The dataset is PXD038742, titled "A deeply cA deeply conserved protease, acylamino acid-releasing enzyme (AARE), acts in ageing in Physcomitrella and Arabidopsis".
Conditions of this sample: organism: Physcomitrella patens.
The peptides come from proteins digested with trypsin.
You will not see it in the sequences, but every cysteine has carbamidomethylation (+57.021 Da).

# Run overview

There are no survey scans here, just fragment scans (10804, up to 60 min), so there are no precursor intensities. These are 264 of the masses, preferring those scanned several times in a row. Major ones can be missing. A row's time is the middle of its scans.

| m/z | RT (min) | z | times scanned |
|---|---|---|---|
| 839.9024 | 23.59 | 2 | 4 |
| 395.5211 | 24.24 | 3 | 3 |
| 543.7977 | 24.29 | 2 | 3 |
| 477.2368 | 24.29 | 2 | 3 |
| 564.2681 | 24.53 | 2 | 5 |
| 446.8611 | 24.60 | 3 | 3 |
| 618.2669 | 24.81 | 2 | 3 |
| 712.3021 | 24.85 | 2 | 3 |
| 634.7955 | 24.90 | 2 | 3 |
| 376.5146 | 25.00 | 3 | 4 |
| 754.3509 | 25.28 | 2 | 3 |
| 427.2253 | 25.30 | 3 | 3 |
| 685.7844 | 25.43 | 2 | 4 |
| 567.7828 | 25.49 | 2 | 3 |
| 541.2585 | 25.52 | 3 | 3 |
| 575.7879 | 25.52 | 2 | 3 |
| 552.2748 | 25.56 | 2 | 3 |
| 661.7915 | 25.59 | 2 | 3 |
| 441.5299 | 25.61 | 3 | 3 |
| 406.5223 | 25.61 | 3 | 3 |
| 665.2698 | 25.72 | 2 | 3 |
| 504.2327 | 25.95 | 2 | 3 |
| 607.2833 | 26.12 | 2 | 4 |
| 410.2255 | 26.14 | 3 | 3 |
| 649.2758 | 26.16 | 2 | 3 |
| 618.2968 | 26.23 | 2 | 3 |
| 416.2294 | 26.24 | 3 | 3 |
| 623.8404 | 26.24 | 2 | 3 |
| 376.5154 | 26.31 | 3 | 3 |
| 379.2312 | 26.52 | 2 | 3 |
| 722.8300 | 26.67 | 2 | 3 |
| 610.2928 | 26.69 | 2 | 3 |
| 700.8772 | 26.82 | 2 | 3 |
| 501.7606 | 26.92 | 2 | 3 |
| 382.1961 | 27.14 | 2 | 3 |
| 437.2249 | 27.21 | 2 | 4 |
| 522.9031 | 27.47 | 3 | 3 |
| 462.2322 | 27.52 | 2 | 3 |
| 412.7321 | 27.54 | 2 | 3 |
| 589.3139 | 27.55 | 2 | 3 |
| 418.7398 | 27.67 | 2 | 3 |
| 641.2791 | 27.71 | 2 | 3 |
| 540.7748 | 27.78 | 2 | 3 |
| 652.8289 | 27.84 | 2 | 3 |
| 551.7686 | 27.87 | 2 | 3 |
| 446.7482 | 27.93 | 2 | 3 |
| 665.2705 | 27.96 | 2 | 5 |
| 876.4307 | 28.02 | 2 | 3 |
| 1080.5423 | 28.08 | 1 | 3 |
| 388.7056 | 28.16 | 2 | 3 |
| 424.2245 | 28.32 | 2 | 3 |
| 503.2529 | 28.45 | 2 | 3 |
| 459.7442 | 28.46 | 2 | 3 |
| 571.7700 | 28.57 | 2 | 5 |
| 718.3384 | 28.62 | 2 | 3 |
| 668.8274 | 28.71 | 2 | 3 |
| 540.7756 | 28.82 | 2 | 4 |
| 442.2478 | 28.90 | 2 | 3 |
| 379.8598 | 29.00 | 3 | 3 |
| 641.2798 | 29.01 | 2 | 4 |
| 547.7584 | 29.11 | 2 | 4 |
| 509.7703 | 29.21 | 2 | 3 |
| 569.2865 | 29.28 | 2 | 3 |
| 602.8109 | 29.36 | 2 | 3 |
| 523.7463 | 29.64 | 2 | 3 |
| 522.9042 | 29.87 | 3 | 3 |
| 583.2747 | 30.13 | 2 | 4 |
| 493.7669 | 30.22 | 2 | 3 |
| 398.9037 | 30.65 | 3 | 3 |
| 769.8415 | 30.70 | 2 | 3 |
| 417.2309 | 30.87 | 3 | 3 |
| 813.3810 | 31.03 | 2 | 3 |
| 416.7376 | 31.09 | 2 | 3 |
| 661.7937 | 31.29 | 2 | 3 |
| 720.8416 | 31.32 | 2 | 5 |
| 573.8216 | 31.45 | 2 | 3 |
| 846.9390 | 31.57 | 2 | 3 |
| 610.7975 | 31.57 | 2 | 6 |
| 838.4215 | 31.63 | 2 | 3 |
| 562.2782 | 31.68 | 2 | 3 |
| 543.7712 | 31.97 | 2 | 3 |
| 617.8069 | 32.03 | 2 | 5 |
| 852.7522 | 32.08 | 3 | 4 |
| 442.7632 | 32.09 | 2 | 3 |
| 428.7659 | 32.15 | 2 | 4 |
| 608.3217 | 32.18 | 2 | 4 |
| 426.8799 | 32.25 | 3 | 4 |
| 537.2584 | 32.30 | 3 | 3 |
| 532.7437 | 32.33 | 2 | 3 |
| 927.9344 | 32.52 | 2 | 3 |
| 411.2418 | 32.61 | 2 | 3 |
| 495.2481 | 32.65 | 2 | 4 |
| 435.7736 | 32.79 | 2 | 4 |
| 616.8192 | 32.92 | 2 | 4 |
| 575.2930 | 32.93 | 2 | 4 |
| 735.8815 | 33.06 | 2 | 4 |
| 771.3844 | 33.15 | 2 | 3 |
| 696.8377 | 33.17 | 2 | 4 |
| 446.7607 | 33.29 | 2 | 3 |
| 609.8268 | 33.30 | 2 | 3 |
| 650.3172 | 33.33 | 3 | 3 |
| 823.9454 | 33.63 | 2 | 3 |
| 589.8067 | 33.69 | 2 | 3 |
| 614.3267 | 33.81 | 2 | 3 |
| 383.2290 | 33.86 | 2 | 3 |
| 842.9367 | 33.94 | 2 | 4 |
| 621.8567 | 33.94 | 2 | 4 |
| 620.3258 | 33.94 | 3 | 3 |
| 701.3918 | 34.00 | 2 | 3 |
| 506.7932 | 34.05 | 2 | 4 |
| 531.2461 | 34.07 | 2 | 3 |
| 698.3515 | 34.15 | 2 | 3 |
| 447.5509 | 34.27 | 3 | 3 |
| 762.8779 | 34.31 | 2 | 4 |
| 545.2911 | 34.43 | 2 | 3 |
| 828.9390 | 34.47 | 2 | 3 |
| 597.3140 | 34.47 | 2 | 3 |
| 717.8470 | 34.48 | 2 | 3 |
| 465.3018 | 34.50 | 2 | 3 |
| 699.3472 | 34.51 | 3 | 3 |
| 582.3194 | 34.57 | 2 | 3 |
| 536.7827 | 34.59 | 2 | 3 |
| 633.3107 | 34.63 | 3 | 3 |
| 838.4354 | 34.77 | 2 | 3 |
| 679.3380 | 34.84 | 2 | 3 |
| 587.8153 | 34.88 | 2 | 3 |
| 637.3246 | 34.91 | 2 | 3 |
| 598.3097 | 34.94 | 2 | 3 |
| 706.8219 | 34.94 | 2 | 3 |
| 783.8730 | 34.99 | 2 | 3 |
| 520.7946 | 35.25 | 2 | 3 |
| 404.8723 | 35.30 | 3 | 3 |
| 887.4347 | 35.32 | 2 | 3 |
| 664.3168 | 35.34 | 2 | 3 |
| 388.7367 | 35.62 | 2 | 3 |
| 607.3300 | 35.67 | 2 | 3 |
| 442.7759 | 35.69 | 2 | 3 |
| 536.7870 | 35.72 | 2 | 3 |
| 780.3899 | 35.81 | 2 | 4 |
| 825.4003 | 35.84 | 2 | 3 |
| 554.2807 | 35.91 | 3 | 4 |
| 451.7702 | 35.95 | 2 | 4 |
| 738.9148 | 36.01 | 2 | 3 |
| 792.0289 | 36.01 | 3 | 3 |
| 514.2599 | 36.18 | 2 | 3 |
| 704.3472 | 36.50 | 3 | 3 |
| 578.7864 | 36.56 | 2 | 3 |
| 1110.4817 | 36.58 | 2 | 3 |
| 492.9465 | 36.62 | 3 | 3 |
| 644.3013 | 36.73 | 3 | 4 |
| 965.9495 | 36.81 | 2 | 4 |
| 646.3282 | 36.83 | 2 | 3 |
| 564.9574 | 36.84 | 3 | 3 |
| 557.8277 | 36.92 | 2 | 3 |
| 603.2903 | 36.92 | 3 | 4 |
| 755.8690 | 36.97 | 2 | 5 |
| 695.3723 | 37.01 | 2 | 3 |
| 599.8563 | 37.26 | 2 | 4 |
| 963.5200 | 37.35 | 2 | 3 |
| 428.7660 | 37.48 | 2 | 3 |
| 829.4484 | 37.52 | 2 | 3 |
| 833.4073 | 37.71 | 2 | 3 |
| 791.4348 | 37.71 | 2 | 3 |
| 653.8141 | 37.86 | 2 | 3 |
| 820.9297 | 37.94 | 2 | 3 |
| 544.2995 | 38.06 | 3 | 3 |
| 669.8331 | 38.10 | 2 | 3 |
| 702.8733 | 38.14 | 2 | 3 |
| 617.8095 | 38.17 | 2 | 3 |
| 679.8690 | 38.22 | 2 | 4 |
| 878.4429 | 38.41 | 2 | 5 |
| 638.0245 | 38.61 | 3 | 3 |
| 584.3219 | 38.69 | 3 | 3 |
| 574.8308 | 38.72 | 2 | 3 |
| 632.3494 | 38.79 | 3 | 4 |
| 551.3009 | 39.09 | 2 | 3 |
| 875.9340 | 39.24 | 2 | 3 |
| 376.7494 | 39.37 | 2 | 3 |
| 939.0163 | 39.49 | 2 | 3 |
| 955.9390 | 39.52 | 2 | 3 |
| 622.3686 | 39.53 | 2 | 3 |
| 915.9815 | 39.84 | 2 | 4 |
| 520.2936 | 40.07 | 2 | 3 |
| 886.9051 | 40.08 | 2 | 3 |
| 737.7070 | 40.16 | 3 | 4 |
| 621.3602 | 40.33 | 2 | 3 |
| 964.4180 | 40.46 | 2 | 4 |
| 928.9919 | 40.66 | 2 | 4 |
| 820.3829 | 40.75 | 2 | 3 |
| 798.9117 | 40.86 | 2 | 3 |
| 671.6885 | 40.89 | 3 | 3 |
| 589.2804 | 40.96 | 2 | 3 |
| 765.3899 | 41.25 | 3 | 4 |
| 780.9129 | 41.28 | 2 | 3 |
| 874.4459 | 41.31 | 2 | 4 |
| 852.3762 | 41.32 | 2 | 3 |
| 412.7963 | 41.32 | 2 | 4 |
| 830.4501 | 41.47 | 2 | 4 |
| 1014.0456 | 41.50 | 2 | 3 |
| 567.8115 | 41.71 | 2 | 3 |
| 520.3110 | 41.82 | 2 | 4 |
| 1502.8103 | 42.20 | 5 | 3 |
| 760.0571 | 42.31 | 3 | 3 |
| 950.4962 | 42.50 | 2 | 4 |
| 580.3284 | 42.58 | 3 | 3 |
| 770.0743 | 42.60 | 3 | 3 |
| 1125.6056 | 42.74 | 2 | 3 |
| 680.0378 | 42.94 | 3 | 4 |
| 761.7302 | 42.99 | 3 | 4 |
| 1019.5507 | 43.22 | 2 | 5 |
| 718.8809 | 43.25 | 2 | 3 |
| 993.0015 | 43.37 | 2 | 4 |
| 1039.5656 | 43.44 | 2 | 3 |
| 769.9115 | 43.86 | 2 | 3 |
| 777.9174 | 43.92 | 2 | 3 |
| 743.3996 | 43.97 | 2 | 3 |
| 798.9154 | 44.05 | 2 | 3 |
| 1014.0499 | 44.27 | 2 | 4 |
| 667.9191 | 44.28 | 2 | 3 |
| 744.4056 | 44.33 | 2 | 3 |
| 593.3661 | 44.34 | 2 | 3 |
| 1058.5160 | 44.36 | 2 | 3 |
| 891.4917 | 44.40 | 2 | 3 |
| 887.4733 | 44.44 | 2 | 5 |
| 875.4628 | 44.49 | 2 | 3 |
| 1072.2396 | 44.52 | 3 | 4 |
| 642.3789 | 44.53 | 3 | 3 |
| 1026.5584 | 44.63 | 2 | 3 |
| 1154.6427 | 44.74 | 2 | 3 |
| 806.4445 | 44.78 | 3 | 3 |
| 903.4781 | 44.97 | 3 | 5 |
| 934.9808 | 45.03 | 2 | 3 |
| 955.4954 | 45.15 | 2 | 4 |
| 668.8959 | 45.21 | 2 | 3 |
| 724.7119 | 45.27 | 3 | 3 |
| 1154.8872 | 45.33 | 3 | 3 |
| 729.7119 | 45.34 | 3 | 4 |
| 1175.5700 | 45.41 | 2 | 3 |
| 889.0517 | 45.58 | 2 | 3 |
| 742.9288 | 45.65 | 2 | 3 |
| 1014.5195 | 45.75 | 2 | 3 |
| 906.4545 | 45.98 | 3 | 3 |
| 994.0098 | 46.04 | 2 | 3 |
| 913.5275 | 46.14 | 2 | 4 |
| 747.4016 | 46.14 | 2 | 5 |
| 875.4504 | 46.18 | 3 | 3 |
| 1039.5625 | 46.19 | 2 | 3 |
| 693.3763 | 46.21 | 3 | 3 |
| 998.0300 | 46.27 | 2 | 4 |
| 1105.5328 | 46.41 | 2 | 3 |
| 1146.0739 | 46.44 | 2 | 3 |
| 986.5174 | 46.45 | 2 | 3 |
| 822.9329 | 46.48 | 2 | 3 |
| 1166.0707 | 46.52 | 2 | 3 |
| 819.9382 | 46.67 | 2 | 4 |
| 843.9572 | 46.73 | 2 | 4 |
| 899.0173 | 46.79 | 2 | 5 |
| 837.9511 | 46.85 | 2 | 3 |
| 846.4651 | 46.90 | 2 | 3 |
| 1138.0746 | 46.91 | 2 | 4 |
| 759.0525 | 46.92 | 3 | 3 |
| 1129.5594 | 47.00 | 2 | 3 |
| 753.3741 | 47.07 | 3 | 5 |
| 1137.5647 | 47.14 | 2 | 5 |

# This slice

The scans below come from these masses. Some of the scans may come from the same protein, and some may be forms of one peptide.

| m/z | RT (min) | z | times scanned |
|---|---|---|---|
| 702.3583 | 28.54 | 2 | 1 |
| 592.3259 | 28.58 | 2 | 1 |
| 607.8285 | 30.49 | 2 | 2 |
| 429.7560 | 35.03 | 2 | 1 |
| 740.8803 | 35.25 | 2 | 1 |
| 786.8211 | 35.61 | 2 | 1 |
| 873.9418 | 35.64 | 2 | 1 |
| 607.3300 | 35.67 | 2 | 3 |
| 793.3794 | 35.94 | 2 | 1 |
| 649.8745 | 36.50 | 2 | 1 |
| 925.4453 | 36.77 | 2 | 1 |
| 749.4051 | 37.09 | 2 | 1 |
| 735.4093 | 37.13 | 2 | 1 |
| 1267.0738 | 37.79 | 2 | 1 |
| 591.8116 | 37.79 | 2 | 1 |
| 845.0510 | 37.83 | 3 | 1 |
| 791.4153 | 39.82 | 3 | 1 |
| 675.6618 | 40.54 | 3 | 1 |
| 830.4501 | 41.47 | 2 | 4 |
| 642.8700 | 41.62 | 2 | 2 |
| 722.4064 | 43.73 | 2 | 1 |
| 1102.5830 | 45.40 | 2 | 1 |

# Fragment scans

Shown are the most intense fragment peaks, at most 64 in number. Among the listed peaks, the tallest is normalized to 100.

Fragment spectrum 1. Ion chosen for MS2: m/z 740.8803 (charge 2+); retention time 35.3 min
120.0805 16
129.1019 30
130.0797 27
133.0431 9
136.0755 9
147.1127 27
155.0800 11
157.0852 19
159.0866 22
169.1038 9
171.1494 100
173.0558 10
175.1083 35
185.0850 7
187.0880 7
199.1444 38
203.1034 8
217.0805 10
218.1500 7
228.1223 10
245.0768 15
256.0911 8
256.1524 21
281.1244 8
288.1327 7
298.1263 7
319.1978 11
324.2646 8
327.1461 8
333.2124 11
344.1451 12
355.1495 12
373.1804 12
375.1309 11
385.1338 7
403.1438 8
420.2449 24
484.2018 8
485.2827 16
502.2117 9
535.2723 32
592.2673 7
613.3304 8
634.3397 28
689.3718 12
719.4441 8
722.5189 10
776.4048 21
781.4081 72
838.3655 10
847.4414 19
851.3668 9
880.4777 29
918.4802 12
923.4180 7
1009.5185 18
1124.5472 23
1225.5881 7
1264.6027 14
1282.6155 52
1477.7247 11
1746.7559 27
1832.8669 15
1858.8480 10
Proposed peptide: VVGTDEVFVDTTAK
Confidence in the match: 99%
Marked peaks: imm. F (120.08) | y1-H2O (129.10) | y1 (147.11) | a2 (171.15) | int TT-CO (175.11) | b2 (199.14) | int TT (203.10) | int TD (217.08) | y2 (218.15) | int DE (245.08) | y3 (319.20) | int DEV (344.15) | int GTDE (403.14) | y4 (420.24) | y5 (535.27) | y6 (634.34) | y7 (781.41) | y8 (880.48) | y9 (1009.52) | y10 (1124.55) | y11 (1225.59) | y12-H2O (1264.60) | y12 (1282.62)

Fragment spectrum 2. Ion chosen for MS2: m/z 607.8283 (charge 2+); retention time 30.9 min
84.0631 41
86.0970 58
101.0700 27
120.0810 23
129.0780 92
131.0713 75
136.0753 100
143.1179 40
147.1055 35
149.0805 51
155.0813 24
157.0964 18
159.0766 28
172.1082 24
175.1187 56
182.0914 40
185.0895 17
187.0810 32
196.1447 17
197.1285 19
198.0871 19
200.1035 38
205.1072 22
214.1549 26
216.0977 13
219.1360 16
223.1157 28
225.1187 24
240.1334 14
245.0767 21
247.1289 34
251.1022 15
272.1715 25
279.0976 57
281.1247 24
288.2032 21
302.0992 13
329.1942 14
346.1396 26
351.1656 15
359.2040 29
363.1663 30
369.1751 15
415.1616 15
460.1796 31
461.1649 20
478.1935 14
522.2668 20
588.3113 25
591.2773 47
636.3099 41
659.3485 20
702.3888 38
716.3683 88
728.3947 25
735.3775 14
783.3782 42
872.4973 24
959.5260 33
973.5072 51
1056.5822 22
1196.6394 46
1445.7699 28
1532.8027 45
Proposed peptide: TGPSGLTQNAIR
Confidence in the match: 90%
Marked peaks: imm. L/I (86.10) | imm. Q (101.07) | b2 (159.08) | y1 (175.12) | y2 (288.20) | y6 (702.39) | y8 (872.50) | y9 (959.53) | y10 (1056.58)

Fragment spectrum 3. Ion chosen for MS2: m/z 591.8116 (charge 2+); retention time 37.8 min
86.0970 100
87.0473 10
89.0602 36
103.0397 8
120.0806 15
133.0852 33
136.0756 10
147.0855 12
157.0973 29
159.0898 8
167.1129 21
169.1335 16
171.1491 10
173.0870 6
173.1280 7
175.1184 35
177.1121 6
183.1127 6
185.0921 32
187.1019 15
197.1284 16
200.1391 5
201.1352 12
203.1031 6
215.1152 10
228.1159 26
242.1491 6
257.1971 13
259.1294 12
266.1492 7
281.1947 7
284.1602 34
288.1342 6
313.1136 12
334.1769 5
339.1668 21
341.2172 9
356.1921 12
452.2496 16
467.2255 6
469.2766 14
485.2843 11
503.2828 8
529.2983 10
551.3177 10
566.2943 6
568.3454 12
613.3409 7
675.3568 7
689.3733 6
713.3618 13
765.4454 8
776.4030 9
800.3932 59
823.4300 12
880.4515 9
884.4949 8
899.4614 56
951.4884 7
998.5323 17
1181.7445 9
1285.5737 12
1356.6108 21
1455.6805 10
Proposed peptide: SPVVSFVYER
Confidence in the match: 99%
Marked peaks: imm. F (120.08) | imm. Y (136.08) | a2 (157.10) | y1 (175.12) | b2 (185.09) | b3-H2O (266.15) | b3 (284.16) | int VSF (334.18) | b5-H2O (452.25) | y3 (467.23) | y4 (566.29) | y5 (713.36) | y6 (800.39) | y7 (899.46) | y8 (998.53)

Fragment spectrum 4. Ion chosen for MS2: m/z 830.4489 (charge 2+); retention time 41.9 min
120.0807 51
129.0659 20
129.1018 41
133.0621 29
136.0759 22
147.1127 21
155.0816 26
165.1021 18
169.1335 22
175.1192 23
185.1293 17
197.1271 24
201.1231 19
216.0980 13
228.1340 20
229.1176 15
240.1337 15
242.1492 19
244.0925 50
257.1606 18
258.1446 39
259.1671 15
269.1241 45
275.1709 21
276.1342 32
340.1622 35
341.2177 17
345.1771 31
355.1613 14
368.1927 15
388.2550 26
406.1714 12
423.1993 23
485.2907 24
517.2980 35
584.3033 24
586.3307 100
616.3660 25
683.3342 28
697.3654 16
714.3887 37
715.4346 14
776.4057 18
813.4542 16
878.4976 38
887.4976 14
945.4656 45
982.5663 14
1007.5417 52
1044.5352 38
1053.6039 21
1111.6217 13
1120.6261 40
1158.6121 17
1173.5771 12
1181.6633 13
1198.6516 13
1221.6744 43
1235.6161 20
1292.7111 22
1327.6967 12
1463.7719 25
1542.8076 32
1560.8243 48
Proposed peptide: VPGNATLEYVVELQK
Confidence in the match: 99%
Marked peaks: y1-H2O (129.10) | imm. Y (136.08) | y1 (147.11) | a2 (169.13) | b2 (197.13) | y2-H2O (257.16) | y2-NH3 (258.14) | int PGN (269.12) | y2 (275.17) | int PGNA (340.16) | b4 (368.19) | y3 (388.26) | y4 (517.30) | y5 (616.37) | y6 (715.43) | y7 (878.50) | b9 (945.47) | y8 (1007.54) | b10 (1044.54) | y9 (1120.63) | y10 (1221.67) | y11 (1292.71) | y13 (1463.77) | y14-H2O (1542.81) | y14 (1560.82)

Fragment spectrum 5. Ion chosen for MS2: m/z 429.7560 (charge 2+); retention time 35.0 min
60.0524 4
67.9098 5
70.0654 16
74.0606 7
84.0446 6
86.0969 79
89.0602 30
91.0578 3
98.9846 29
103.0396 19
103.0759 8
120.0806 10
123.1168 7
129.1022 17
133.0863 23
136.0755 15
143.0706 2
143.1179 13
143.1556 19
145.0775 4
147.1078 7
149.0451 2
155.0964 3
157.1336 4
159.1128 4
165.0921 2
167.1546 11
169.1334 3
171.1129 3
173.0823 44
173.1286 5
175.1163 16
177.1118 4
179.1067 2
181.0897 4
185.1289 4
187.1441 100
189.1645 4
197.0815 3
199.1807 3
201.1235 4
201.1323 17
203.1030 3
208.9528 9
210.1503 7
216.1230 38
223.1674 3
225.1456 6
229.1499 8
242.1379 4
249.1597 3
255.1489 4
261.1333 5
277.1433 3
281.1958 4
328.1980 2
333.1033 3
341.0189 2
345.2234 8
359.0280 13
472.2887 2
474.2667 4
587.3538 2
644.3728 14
Proposed peptide: TIGIEGLR
Confidence in the match: 75%
Marked peaks: a1 (74.06) | imm. E-H2O (84.04) | imm. L/I (86.10) | y1 (175.12) | a2 (187.14) | y3-NH3 (328.20) | y3 (345.22) | y4 (474.27) | y5 (587.35) | y6 (644.37)

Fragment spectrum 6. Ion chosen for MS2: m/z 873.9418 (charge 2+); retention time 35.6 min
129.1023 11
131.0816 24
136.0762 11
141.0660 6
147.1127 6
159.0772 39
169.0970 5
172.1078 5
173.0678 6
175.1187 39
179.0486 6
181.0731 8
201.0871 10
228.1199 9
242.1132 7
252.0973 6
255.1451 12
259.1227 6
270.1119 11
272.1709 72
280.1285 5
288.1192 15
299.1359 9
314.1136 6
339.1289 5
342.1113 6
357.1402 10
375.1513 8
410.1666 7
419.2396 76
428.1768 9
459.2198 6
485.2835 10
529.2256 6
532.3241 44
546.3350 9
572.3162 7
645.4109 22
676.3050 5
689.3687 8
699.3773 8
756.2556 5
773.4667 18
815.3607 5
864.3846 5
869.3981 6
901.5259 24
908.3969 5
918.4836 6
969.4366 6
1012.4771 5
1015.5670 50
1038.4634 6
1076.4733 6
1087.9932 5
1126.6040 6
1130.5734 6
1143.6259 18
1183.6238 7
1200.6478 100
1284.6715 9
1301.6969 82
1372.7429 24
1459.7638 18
Proposed peptide: SAESATGQNQQIIFPR
Confidence in the match: 99%
Marked peaks: a2 (131.08) | b2-H2O (141.07) | b2 (159.08) | y1 (175.12) | int AE (201.09) | y2-NH3 (255.15) | b3-H2O (270.11) | y2 (272.17) | b3 (288.12) | b4-H2O (357.14) | b4 (375.15) | y3 (419.24) | b5-H2O (428.18) | b6-H2O (529.23) | y4 (532.32) | y9²⁺ (572.32) | y5 (645.41) | y6 (773.47) | y7 (901.53) | y8 (1015.57) | y9-NH3 (1126.60) | y9 (1143.63) | y10-NH3 (1183.62) | y10 (1200.65) | y11-NH3 (1284.67) | y11 (1301.70) | y12 (1372.74) | y13 (1459.76)

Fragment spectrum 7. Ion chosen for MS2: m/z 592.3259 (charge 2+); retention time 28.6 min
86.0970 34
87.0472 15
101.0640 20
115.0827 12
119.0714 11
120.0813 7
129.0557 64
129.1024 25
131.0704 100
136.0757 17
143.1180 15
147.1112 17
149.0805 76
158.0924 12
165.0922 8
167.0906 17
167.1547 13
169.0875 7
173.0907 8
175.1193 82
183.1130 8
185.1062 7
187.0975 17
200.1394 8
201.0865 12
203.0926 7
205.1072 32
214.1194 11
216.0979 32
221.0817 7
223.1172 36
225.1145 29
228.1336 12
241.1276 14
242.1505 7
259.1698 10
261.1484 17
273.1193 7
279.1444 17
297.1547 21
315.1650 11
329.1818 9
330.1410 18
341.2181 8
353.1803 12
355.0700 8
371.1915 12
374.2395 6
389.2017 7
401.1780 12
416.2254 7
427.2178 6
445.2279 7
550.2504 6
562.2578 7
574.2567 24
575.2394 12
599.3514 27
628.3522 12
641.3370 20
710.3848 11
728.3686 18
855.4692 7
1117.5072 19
Proposed peptide: TNLQQPQINK
Confidence in the match: 65%
Marked peaks: imm. L/I (86.10) | y1-H2O (129.10) | y1 (147.11) | b2 (216.10) | b3 (329.18) | y3 (374.24) | y5 (599.35) | y6-NH3 (710.38) | y7 (855.47)

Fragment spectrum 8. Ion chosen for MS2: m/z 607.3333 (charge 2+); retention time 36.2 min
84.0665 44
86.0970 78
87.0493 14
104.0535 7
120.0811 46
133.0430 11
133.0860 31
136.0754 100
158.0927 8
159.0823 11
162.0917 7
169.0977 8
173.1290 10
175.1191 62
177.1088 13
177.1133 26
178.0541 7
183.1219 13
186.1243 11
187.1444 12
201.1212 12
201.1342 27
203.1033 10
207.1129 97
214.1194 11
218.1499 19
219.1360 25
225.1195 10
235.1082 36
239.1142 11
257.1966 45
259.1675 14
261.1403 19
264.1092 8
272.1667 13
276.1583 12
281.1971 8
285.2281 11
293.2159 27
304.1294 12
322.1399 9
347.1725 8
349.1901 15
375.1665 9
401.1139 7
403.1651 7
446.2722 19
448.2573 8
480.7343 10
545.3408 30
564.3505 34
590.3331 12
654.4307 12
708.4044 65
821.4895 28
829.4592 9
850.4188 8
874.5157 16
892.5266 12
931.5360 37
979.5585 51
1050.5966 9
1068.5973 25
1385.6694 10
Proposed peptide: YASALYVTAVR
Confidence in the match: 99%
Marked peaks: imm. L/I (86.10) | imm. Y (136.08) | y1-NH3 (158.09) | y1 (175.12) | a2 (207.11) | b2 (235.11) | b3-H2O (304.13) | b3 (322.14) | b4-H2O (375.17) | y4 (446.27) | y5 (545.34) | y6 (708.40) | y7 (821.49) | y8-H2O (874.52) | y8 (892.53) | y9 (979.56) | y10 (1050.60)

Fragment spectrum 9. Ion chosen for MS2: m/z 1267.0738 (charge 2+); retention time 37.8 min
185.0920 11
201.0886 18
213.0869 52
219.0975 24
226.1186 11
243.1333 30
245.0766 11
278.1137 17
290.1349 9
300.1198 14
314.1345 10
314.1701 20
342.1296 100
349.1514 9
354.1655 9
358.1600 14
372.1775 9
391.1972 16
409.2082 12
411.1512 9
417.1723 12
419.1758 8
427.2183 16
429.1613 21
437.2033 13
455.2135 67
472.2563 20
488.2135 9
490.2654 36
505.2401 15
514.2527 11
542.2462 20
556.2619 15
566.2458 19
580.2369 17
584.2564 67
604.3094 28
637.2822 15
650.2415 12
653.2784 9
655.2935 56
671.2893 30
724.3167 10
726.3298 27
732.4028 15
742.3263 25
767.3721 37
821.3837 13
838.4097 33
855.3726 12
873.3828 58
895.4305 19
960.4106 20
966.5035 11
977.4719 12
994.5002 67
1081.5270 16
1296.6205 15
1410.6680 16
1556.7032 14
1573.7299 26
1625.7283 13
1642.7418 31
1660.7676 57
Proposed peptide: FDKVNYAGVSTNNYSPDELEAAE
Confidence in the match: 99%
Marked peaks: int SP (185.09) | y2-H2O (201.09) | int PD (213.09) | y2 (219.10) | int EL (243.13) | int DE (245.08) | int NY (278.11) | y3 (290.13) | int SPD (300.12) | int LEA (314.17) | int PDE (342.13) | int NYA (349.15) | int ELE-H2O (354.17) | int DEL (358.16) | int ELE (372.18) | b3 (391.20) | int STNN (417.17) | y4 (419.18) | int SPDE (429.16) | int PDEL (455.21) | b4-H2O (472.26) | b4 (490.27) | y5-H2O (514.25) | int PDELE (584.26) | b5 (604.31) | int PDELEA (655.29) | b6 (767.37) | b7-NH3 (821.38) | b7 (838.41) | y8-H2O (855.37) | y8 (873.38) | b8 (895.43) | y9 (960.41) | a9 (966.50) | b9-NH3 (977.47) | b9 (994.50) | b10 (1081.53) | b12 (1296.62) | b13 (1410.67) | b14-NH3 (1556.70) | b14 (1573.73) | b15-H2O (1642.74) | b15 (1660.77)

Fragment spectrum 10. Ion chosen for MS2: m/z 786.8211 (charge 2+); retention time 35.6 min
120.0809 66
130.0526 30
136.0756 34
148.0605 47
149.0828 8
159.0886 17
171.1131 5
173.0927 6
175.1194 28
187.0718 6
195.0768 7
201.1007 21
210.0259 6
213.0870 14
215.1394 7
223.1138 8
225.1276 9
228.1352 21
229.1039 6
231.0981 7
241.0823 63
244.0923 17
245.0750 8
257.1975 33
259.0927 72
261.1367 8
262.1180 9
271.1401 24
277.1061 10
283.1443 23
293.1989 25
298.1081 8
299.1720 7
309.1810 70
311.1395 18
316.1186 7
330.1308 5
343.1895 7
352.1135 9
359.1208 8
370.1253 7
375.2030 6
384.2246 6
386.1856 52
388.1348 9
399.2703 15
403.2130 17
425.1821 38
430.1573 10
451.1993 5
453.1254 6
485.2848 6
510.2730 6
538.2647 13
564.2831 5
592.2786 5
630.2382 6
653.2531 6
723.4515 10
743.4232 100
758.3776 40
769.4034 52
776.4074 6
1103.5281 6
Proposed peptide: YFNIADQDAEEEE
Confidence in the match: 85%
Marked peaks: imm. F (120.08) | imm. Y (136.08) | y1 (148.06) | y2-H2O (259.09) | y2 (277.11) | a2 (283.14) | int NIA (299.17) | b2 (311.14) | int AEE (330.13) | int DQD (359.12) | int FNI (375.20) | y3-H2O (388.13) | b3 (425.18) | int ADQD (430.16) | a4 (510.27) | b4 (538.26) | b5-NH3 (592.28)

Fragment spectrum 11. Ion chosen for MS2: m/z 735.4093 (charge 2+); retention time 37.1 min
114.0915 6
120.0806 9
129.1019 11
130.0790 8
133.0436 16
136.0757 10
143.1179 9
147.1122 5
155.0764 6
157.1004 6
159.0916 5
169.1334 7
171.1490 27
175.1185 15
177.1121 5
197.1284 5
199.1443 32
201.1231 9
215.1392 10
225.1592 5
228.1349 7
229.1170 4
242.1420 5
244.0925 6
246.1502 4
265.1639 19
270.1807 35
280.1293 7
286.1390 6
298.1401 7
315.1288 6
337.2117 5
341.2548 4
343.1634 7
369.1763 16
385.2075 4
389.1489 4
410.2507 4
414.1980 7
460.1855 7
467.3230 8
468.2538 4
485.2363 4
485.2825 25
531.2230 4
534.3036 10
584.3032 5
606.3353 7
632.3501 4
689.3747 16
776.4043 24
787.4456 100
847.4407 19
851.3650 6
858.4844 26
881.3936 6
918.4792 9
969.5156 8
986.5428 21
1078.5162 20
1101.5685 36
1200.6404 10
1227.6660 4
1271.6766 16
Proposed peptide: VVAVDQAPGVRYPV
Confidence in the match: 99%
Marked peaks: imm. Y (136.08) | a2 (171.15) | y2-H2O (197.13) | b2 (199.14) | y2 (215.14) | int DQ (244.09) | b3 (270.18) | int AVD (286.14) | int DQA (315.13) | int VDQ (343.16) | int VAVD (385.21) | int PGVR (410.25) | int AVDQ (414.20) | y4 (534.30) | y7 (787.45) | y8 (858.48) | y9-NH3 (969.52) | y9 (986.54) | y10 (1101.57) | y11 (1200.64) | y12 (1271.68)

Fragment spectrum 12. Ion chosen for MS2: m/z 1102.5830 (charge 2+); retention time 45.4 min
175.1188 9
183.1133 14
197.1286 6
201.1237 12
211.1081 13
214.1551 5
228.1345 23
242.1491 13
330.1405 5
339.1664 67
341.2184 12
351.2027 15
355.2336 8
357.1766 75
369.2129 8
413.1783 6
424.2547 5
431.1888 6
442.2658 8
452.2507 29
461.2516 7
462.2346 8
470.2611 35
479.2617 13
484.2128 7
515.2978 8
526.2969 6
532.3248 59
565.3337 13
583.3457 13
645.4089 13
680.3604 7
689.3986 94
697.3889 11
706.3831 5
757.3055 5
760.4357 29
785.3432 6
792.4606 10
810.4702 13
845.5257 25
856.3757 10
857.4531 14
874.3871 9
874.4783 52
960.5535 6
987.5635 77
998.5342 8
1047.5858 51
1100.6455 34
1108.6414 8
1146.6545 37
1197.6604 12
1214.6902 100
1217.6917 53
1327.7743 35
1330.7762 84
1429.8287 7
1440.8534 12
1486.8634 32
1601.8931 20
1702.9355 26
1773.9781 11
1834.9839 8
Proposed peptide: ASGNTATDGVLAVSDTVIPLFR
Confidence in the match: 99%
Marked peaks: y1 (175.12) | b4 (330.14) | int GVLA (341.22) | b5-H2O (413.18) | b5 (431.19) | b6-H2O (484.21) | y4-NH3 (515.30) | y4 (532.32) | y5 (645.41) | b9-H2O (757.31) | y7 (845.53) | b10-H2O (856.38) | b10 (874.39) | y8 (960.55) | y9 (1047.59) | y10 (1146.65) | y11 (1217.69) | y12 (1330.78) | y14 (1486.86) | y15 (1601.89) | y16 (1702.94) | y17 (1773.98)

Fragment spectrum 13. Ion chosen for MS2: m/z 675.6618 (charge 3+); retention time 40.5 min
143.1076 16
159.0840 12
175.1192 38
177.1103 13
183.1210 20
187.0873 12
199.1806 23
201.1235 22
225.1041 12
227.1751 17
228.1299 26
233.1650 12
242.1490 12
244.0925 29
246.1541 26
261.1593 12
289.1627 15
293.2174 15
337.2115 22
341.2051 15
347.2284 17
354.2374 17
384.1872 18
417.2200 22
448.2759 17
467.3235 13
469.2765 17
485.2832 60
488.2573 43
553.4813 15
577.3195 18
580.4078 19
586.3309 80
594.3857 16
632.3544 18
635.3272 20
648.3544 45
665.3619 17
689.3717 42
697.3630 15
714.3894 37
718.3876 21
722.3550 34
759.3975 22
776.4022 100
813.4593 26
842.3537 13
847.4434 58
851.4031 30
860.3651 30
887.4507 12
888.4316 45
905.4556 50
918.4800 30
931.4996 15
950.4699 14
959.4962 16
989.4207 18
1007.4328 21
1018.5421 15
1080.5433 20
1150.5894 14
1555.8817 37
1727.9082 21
Proposed peptide: EKEADTGEFLQEAETSLK
Confidence in the match: 90%
Marked peaks: y5²⁺ (289.16) | y3 (347.23) | y4 (448.28) | y5 (577.32) | y6 (648.35) | b8-H2O (842.35) | b8 (860.37) | y8-H2O (887.45) | y8-NH3 (888.43) | y8 (905.46) | b9-H2O (989.42) | b9 (1007.43) | y9 (1018.54)

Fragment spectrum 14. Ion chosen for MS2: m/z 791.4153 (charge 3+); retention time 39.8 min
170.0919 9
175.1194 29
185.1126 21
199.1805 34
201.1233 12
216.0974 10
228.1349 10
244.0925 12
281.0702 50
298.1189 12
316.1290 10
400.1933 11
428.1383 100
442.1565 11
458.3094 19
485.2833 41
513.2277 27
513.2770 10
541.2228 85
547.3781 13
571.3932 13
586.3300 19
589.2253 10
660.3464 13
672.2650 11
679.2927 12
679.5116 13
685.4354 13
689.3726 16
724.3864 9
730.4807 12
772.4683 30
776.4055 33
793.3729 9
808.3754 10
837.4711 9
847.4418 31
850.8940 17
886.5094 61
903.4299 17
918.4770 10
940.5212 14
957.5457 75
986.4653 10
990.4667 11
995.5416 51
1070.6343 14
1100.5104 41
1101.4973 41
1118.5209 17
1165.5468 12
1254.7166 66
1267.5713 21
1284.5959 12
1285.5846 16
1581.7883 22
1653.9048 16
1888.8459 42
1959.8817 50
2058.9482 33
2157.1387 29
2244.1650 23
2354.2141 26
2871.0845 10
Proposed peptide: QSNEFIRQDPSLANSNIALVR
Confidence in the match: 99%
Marked peaks: y1 (175.12) | b2 (216.10) | int RQD (400.19) | b4-NH3 (442.16) | y4 (458.31) | int IRQD (513.28) | y5 (571.39) | b5-NH3 (589.23) | y6 (685.44) | y7 (772.47) | y8 (886.51) | y9-NH3 (940.52) | y9 (957.55) | b8-NH3 (986.47) | y10 (1070.63) | b9-H2O (1100.51) | b9-NH3 (1101.50) | b9 (1118.52) | y12 (1254.72) | b11-H2O (1284.60) | b11-NH3 (1285.58) | y15 (1653.90) | y19 (2157.14) | y20 (2244.17)

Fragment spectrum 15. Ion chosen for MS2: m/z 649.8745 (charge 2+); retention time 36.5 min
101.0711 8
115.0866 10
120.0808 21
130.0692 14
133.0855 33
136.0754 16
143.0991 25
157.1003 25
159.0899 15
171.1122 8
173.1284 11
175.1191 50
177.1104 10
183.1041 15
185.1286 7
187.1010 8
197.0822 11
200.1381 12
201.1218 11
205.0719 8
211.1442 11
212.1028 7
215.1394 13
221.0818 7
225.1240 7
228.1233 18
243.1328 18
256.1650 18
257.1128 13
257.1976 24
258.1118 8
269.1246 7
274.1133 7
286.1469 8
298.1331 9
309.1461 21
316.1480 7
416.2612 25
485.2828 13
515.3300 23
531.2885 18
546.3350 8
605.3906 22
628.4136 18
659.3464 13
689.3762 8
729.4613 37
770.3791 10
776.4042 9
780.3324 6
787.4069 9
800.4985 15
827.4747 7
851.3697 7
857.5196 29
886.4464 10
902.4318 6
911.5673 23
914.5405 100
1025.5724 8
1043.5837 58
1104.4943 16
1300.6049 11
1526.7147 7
Proposed peptide: AAIEGGATIVQIR
Confidence in the match: 99%
Marked peaks: imm. Q (101.07) | a2 (115.09) | y1 (175.12) | b3 (256.17) | y3 (416.26) | y4 (515.33) | y5 (628.41) | y6 (729.46) | y7 (800.50) | y8 (857.52) | y9 (914.54) | y10-H2O (1025.57) | y10 (1043.58)

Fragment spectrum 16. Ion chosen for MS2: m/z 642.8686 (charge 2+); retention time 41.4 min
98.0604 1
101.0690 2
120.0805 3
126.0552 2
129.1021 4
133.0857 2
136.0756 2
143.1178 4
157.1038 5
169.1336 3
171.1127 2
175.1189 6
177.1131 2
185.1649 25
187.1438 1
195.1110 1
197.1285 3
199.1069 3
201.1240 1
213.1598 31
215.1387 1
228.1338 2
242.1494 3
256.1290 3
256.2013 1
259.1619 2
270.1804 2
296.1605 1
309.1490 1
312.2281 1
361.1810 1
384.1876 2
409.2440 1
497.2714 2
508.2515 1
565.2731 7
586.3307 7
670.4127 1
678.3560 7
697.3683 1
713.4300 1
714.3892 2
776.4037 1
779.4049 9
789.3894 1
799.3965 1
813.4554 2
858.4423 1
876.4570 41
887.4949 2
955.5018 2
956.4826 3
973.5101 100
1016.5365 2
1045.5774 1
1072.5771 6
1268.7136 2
Proposed peptide: VIVPPTLGFGER
Confidence in the match: 99%
Marked peaks: imm. F (120.08) | int LG-CO (143.12) | int VP-CO (169.13) | int LG (171.11) | y1 (175.12) | a2 (185.16) | int TL-CO (187.14) | int PP (195.11) | int VP (197.13) | int PT (199.11) | b2 (213.16) | int TL (215.14) | int PPT (296.16) | b3 (312.23) | y3 (361.18) | int PPTL (409.24) | y4 (508.25) | y5 (565.27) | y6 (678.36) | y7 (779.40) | y8-H2O (858.44) | y8 (876.46) | y9-H2O (955.50) | y9-NH3 (956.48) | y9 (973.51) | y10 (1072.58)

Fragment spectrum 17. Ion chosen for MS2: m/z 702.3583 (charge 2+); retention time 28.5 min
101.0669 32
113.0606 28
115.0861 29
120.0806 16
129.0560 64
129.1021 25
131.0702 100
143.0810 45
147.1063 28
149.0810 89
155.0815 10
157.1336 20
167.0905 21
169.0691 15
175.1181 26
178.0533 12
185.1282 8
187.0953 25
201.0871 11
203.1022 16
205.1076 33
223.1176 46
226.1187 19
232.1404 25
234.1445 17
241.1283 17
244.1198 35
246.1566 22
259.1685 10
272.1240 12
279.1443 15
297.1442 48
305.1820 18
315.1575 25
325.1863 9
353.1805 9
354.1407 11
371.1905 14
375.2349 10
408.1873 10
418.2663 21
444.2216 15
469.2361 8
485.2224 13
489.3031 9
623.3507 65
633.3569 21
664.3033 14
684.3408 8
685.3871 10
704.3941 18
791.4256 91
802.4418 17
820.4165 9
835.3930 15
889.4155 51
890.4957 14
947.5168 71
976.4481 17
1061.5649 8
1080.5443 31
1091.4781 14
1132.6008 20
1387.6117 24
Proposed peptide: AAEGQGVSASQLASK
Confidence in the match: 99%
Marked peaks: a2 (115.09) | y1-H2O (129.10) | b2 (143.08) | y2 (234.14) | b3 (272.12) | y3 (305.18) | y4 (418.27) | y6 (633.36) | y7 (704.39) | y8 (791.43) | y9 (890.50) | y10 (947.52) | y12 (1132.60)

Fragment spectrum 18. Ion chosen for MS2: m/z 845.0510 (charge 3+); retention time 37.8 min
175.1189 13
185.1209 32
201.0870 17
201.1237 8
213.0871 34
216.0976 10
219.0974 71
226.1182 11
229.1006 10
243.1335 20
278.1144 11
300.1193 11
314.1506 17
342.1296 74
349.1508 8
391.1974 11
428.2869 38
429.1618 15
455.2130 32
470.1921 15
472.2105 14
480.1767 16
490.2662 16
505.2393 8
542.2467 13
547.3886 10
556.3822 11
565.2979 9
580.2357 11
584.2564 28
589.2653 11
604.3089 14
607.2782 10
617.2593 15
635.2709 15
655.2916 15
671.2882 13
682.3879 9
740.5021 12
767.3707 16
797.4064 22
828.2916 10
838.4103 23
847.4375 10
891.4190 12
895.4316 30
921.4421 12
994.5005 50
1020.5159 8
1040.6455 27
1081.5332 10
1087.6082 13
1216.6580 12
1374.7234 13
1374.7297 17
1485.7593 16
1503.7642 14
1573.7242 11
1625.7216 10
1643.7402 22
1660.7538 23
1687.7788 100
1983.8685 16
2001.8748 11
Same neutral mass as scan 9, at another charge and at about the same time. The peaks in common include that scan's b6, b7, b8, b9, b10, b14, b15 and y2.
Proposed peptide: FDKVNYAGVSTNNYSPDELEAAE
Confidence in the match: 99%
Marked peaks: y2-H2O (201.09) | y2 (219.10) | int SPD (300.12) | int PDE (342.13) | int NYA (349.15) | b3 (391.20) | int SPDE (429.16) | int PDEL (455.21) | b4 (490.27) | int PDELE (584.26) | b5 (604.31) | int PDELEA (655.29) | b6 (767.37) | b7 (838.41) | b8 (895.43) | b9 (994.50) | b10 (1081.53) | b14 (1573.72) | b15-NH3 (1643.74) | b15 (1660.75) | b18-H2O (1983.87) | b18 (2001.87)

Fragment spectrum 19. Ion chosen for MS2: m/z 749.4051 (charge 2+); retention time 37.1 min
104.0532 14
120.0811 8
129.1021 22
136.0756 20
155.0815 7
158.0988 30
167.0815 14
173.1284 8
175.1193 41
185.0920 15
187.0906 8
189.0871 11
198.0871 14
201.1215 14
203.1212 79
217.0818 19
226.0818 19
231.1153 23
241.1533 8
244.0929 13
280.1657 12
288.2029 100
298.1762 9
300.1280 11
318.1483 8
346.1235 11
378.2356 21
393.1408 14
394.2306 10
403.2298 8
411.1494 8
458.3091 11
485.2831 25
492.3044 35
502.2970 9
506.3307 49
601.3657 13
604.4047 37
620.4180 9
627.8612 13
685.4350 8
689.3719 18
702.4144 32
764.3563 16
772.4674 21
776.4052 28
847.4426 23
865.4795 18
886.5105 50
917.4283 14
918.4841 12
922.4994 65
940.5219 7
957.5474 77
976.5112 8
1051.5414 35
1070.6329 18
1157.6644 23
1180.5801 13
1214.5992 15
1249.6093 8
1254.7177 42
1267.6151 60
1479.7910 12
Relative to scan 14, the neutral mass is about 874.43 Da lighter. Shared peaks include that scan's y1, y4, y6, y7, y8, y9, y10 and y12. Moved by the same mass: scan 14's b9 to 244.09 (b2 here).
Proposed peptide: QDPSLANSNIALVR
Confidence in the match: 98%
Marked peaks: y1 (175.12) | b2-H2O (226.08) | b2 (244.09) | int PSL-H2O (280.17) | int PSL (298.18) | b4-NH3 (411.15) | y4 (458.31) | y12²⁺ (627.86) | y6 (685.44) | y7 (772.47) | y8 (886.51) | y9-NH3 (940.52) | y9 (957.55) | y10 (1070.63) | y11 (1157.66) | y12 (1254.72)
Another precursor seems to contribute: MVSEEGYTVVDIR (2+), giving b2 (231.12) | y2 (288.20) | b3 (318.15) | y3 (403.23) | y4 (502.30) | y5 (601.37) | y6 (702.41) | y7 (865.48) | y8 (922.50) | y9 (1051.54) | y10 (1180.58) | y11 (1267.62)

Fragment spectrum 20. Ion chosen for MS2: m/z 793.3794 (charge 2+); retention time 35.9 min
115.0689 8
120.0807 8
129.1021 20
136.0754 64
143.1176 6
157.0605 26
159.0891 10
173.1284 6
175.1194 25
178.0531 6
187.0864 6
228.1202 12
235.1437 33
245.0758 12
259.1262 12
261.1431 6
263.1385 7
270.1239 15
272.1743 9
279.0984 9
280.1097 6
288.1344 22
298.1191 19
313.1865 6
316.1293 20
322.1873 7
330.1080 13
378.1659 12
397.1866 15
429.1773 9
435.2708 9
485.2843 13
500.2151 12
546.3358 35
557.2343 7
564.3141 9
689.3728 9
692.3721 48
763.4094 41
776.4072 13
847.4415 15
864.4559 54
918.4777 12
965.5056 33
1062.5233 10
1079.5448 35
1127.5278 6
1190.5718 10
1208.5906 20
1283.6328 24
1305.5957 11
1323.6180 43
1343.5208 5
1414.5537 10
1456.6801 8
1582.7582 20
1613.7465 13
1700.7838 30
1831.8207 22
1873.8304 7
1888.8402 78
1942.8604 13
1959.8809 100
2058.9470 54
Proposed peptide: VYDENTTAGAEIFR
Confidence in the match: 99%
Marked peaks: imm. F (120.08) | imm. Y (136.08) | y1 (175.12) | a2 (235.14) | b2 (263.14) | y2 (322.19) | b3 (378.17) | y3 (435.27) | y4 (564.31) | y6 (692.37) | y7 (763.41) | y8 (864.46) | y9 (965.51) | y10-NH3 (1062.52) | y10 (1079.54) | y11-H2O (1190.57) | y11 (1208.59) | y12-H2O (1305.60) | y12 (1323.62)

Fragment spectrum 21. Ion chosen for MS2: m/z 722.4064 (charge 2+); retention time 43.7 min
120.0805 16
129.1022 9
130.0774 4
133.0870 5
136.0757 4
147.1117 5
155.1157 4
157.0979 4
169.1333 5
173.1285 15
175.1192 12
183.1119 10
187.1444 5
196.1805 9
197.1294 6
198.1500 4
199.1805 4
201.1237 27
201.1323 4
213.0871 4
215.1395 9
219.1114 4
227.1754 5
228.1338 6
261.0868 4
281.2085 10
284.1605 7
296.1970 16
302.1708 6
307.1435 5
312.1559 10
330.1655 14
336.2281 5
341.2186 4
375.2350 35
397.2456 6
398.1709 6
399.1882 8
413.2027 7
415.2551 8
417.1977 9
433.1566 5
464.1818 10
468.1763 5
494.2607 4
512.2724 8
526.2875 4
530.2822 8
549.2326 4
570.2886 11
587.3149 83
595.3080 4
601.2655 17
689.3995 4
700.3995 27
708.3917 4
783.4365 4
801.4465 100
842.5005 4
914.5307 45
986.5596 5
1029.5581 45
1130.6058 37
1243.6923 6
Proposed peptide: LSLTDITIPDLSR
Confidence in the match: 99%
Marked peaks: a2 (173.13) | y1 (175.12) | b2-H2O (183.11) | int LT-CO (187.14) | int LT-H2O (197.13) | b2 (201.12) | int PD (213.09) | int LT (215.14) | int SLT-H2O (284.16) | b3-H2O (296.20) | int SLT (302.17) | int LTD-H2O (312.16) | int LTD (330.17) | y3 (375.24) | b4-H2O (397.25) | int PDLS (413.20) | b4 (415.26) | int SLTD (417.20) | b5-H2O (512.27) | b5 (530.28) | y5-NH3 (570.29) | y5 (587.31) | y6 (700.40) | y7-H2O (783.44) | y7 (801.45) | y8 (914.53) | y9 (1029.56) | y10 (1130.61) | y11 (1243.69)

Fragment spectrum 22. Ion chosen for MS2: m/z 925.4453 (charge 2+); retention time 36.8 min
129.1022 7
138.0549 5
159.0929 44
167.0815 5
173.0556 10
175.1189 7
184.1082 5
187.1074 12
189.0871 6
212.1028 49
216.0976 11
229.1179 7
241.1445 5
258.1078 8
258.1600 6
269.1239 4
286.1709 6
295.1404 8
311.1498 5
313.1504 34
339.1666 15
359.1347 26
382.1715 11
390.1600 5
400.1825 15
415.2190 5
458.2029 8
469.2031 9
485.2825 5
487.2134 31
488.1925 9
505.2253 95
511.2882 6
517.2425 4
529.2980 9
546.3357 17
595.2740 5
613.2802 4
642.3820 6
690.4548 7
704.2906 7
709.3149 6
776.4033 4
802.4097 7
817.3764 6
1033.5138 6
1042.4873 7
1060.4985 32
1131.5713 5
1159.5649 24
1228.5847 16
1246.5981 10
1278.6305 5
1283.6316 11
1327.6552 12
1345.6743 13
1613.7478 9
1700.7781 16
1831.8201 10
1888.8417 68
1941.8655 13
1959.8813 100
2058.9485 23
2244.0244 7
Proposed peptide: SVVEECLKDVSVPNTSS
Confidence in the match: 99%
Marked peaks: b2 (187.11) | int PNT-H2O (295.14) | int PNT (313.15) | y4-H2O (390.16) | int PNTS (400.18) | b4 (415.22) | y5-H2O (487.21) | y5 (505.23) | int CLKD (517.24) | b6 (704.29) | b7 (817.38) | y10 (1033.51) | b9-H2O (1042.49) | b9 (1060.50) | a10 (1131.57) | b10 (1159.56) | b11-H2O (1228.58) | b11 (1246.60) | b12-H2O (1327.66) | b12 (1345.67)

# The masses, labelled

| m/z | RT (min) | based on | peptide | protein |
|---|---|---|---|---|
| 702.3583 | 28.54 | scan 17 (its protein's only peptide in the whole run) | AAEGQGVSASQLASK | assimilatory sulfite reductase (ferredoxin) (A0A2K1KLS5) (rests on one peptide) |
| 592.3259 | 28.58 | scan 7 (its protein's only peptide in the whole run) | TNLQQPQINK (uncertain) | DNA-directed RNA polymerase III subunit RPC6 (A0A2K1IMH8), if the peptide is right (rests on one peptide) |
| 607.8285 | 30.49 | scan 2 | TGPSGLTQNAIR | Methyltransferase type 11 domain-containing protein (A0A2K1JXE7) |
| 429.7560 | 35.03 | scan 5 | TIGIEGLR (uncertain) | Thiamine phosphate synthase (A0A7I4FCB2), if the peptide is right |
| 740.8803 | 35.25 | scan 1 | VVGTDEVFVDTTAK | peptidylprolyl isomerase (A0A2K1J8B9) |
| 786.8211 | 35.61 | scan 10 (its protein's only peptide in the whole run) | YFNIADQDAEEEE | Large ribosomal subunit protein eL22 (A0A2K1JSX2) (rests on one peptide) |
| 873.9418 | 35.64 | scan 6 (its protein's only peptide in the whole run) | SAESATGQNQQIIFPR | phosphoenolpyruvate carboxykinase (ATP) (A0A2K1J794) (rests on one peptide) |
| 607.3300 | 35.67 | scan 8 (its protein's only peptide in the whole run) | YASALYVTAVR | ATP synthase subunit O, mitochondrial (A9SXC7) (rests on one peptide) |
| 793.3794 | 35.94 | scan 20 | VYDENTTAGAEIFR | Methyltransferase type 11 domain-containing protein (A0A2K1JXE7) |
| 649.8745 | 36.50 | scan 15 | AAIEGGATIVQIR | Thiamine phosphate synthase (A0A7I4FCB2) |
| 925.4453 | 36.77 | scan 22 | SVVEECLKDVSVPNTSS | Thiamine phosphate synthase (A0A7I4FCB2) |
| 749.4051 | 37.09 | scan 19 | QDPSLANSNIALVR | Methyltransferase type 11 domain-containing protein (A0A2K1JXE7) |
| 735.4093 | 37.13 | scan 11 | VVAVDQAPGVRYPV | Uncharacterized protein (A0A2K1ITG5) |
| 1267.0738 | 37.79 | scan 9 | FDKVNYAGVSTNNYSPDELEAAE | Uncharacterized protein (A0A2K1ITG5) |
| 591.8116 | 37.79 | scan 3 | SPVVSFVYER | Methyltransferase type 11 domain-containing protein (A0A2K1JXE7) |
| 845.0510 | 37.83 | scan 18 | FDKVNYAGVSTNNYSPDELEAAE | Uncharacterized protein (A0A2K1ITG5) |
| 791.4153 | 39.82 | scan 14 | QSNEFIRQDPSLANSNIALVR | Methyltransferase type 11 domain-containing protein (A0A2K1JXE7) |
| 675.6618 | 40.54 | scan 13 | EKEADTGEFLQEAETSLK | Thiamine phosphate synthase (A0A7I4FCB2) |
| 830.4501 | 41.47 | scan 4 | VPGNATLEYVVELQK | peptidylprolyl isomerase (A0A2K1J8B9) |
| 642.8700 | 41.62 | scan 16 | VIVPPTLGFGER | peptidylprolyl isomerase (A0A2K1J8B9) |
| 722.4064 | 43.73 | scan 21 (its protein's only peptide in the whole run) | LSLTDITIPDLSR | Large ribosomal subunit protein eL14 domain-containing protein (A0A2K1IKD0) (rests on one peptide) |
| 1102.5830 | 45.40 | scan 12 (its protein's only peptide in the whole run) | ASGNTATDGVLAVSDTVIPLFR | DEAD-box ATP-dependent RNA helicase 7 (A0A2K1IVX7) (rests on one peptide) |

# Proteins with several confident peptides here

- Scans 1, 4 and 16: 3 peptides of peptidylprolyl isomerase (LOC112293074, A0A2K1J8B9, Physcomitrium patens). These scans cover residues 202-215, 252-263 and 273-287 of its 293 residues.
- Scans 2, 3, 14, 19 and 20: 5 peptides of Methyltransferase type 11 domain-containing protein (LOC112287350, A0A2K1JXE7, Physcomitrium patens). These scans cover residues 112-123, 153-176 and 244-264 of its 379 residues.
- Scans 9, 11 and 18: 2 peptides of Uncharacterized protein (LOC112273668, A0A2K1ITG5, Physcomitrium patens). These scans cover residues 154-167 and 171-193 of its 193 residues.
- Scans 13, 15 and 22: 3 peptides of Thiamine phosphate synthase (LOC112291515, A0A7I4FCB2, Physcomitrium patens). These scans cover residues 445-475 and 624-640 of its 640 residues. Scan 5 may belong here too.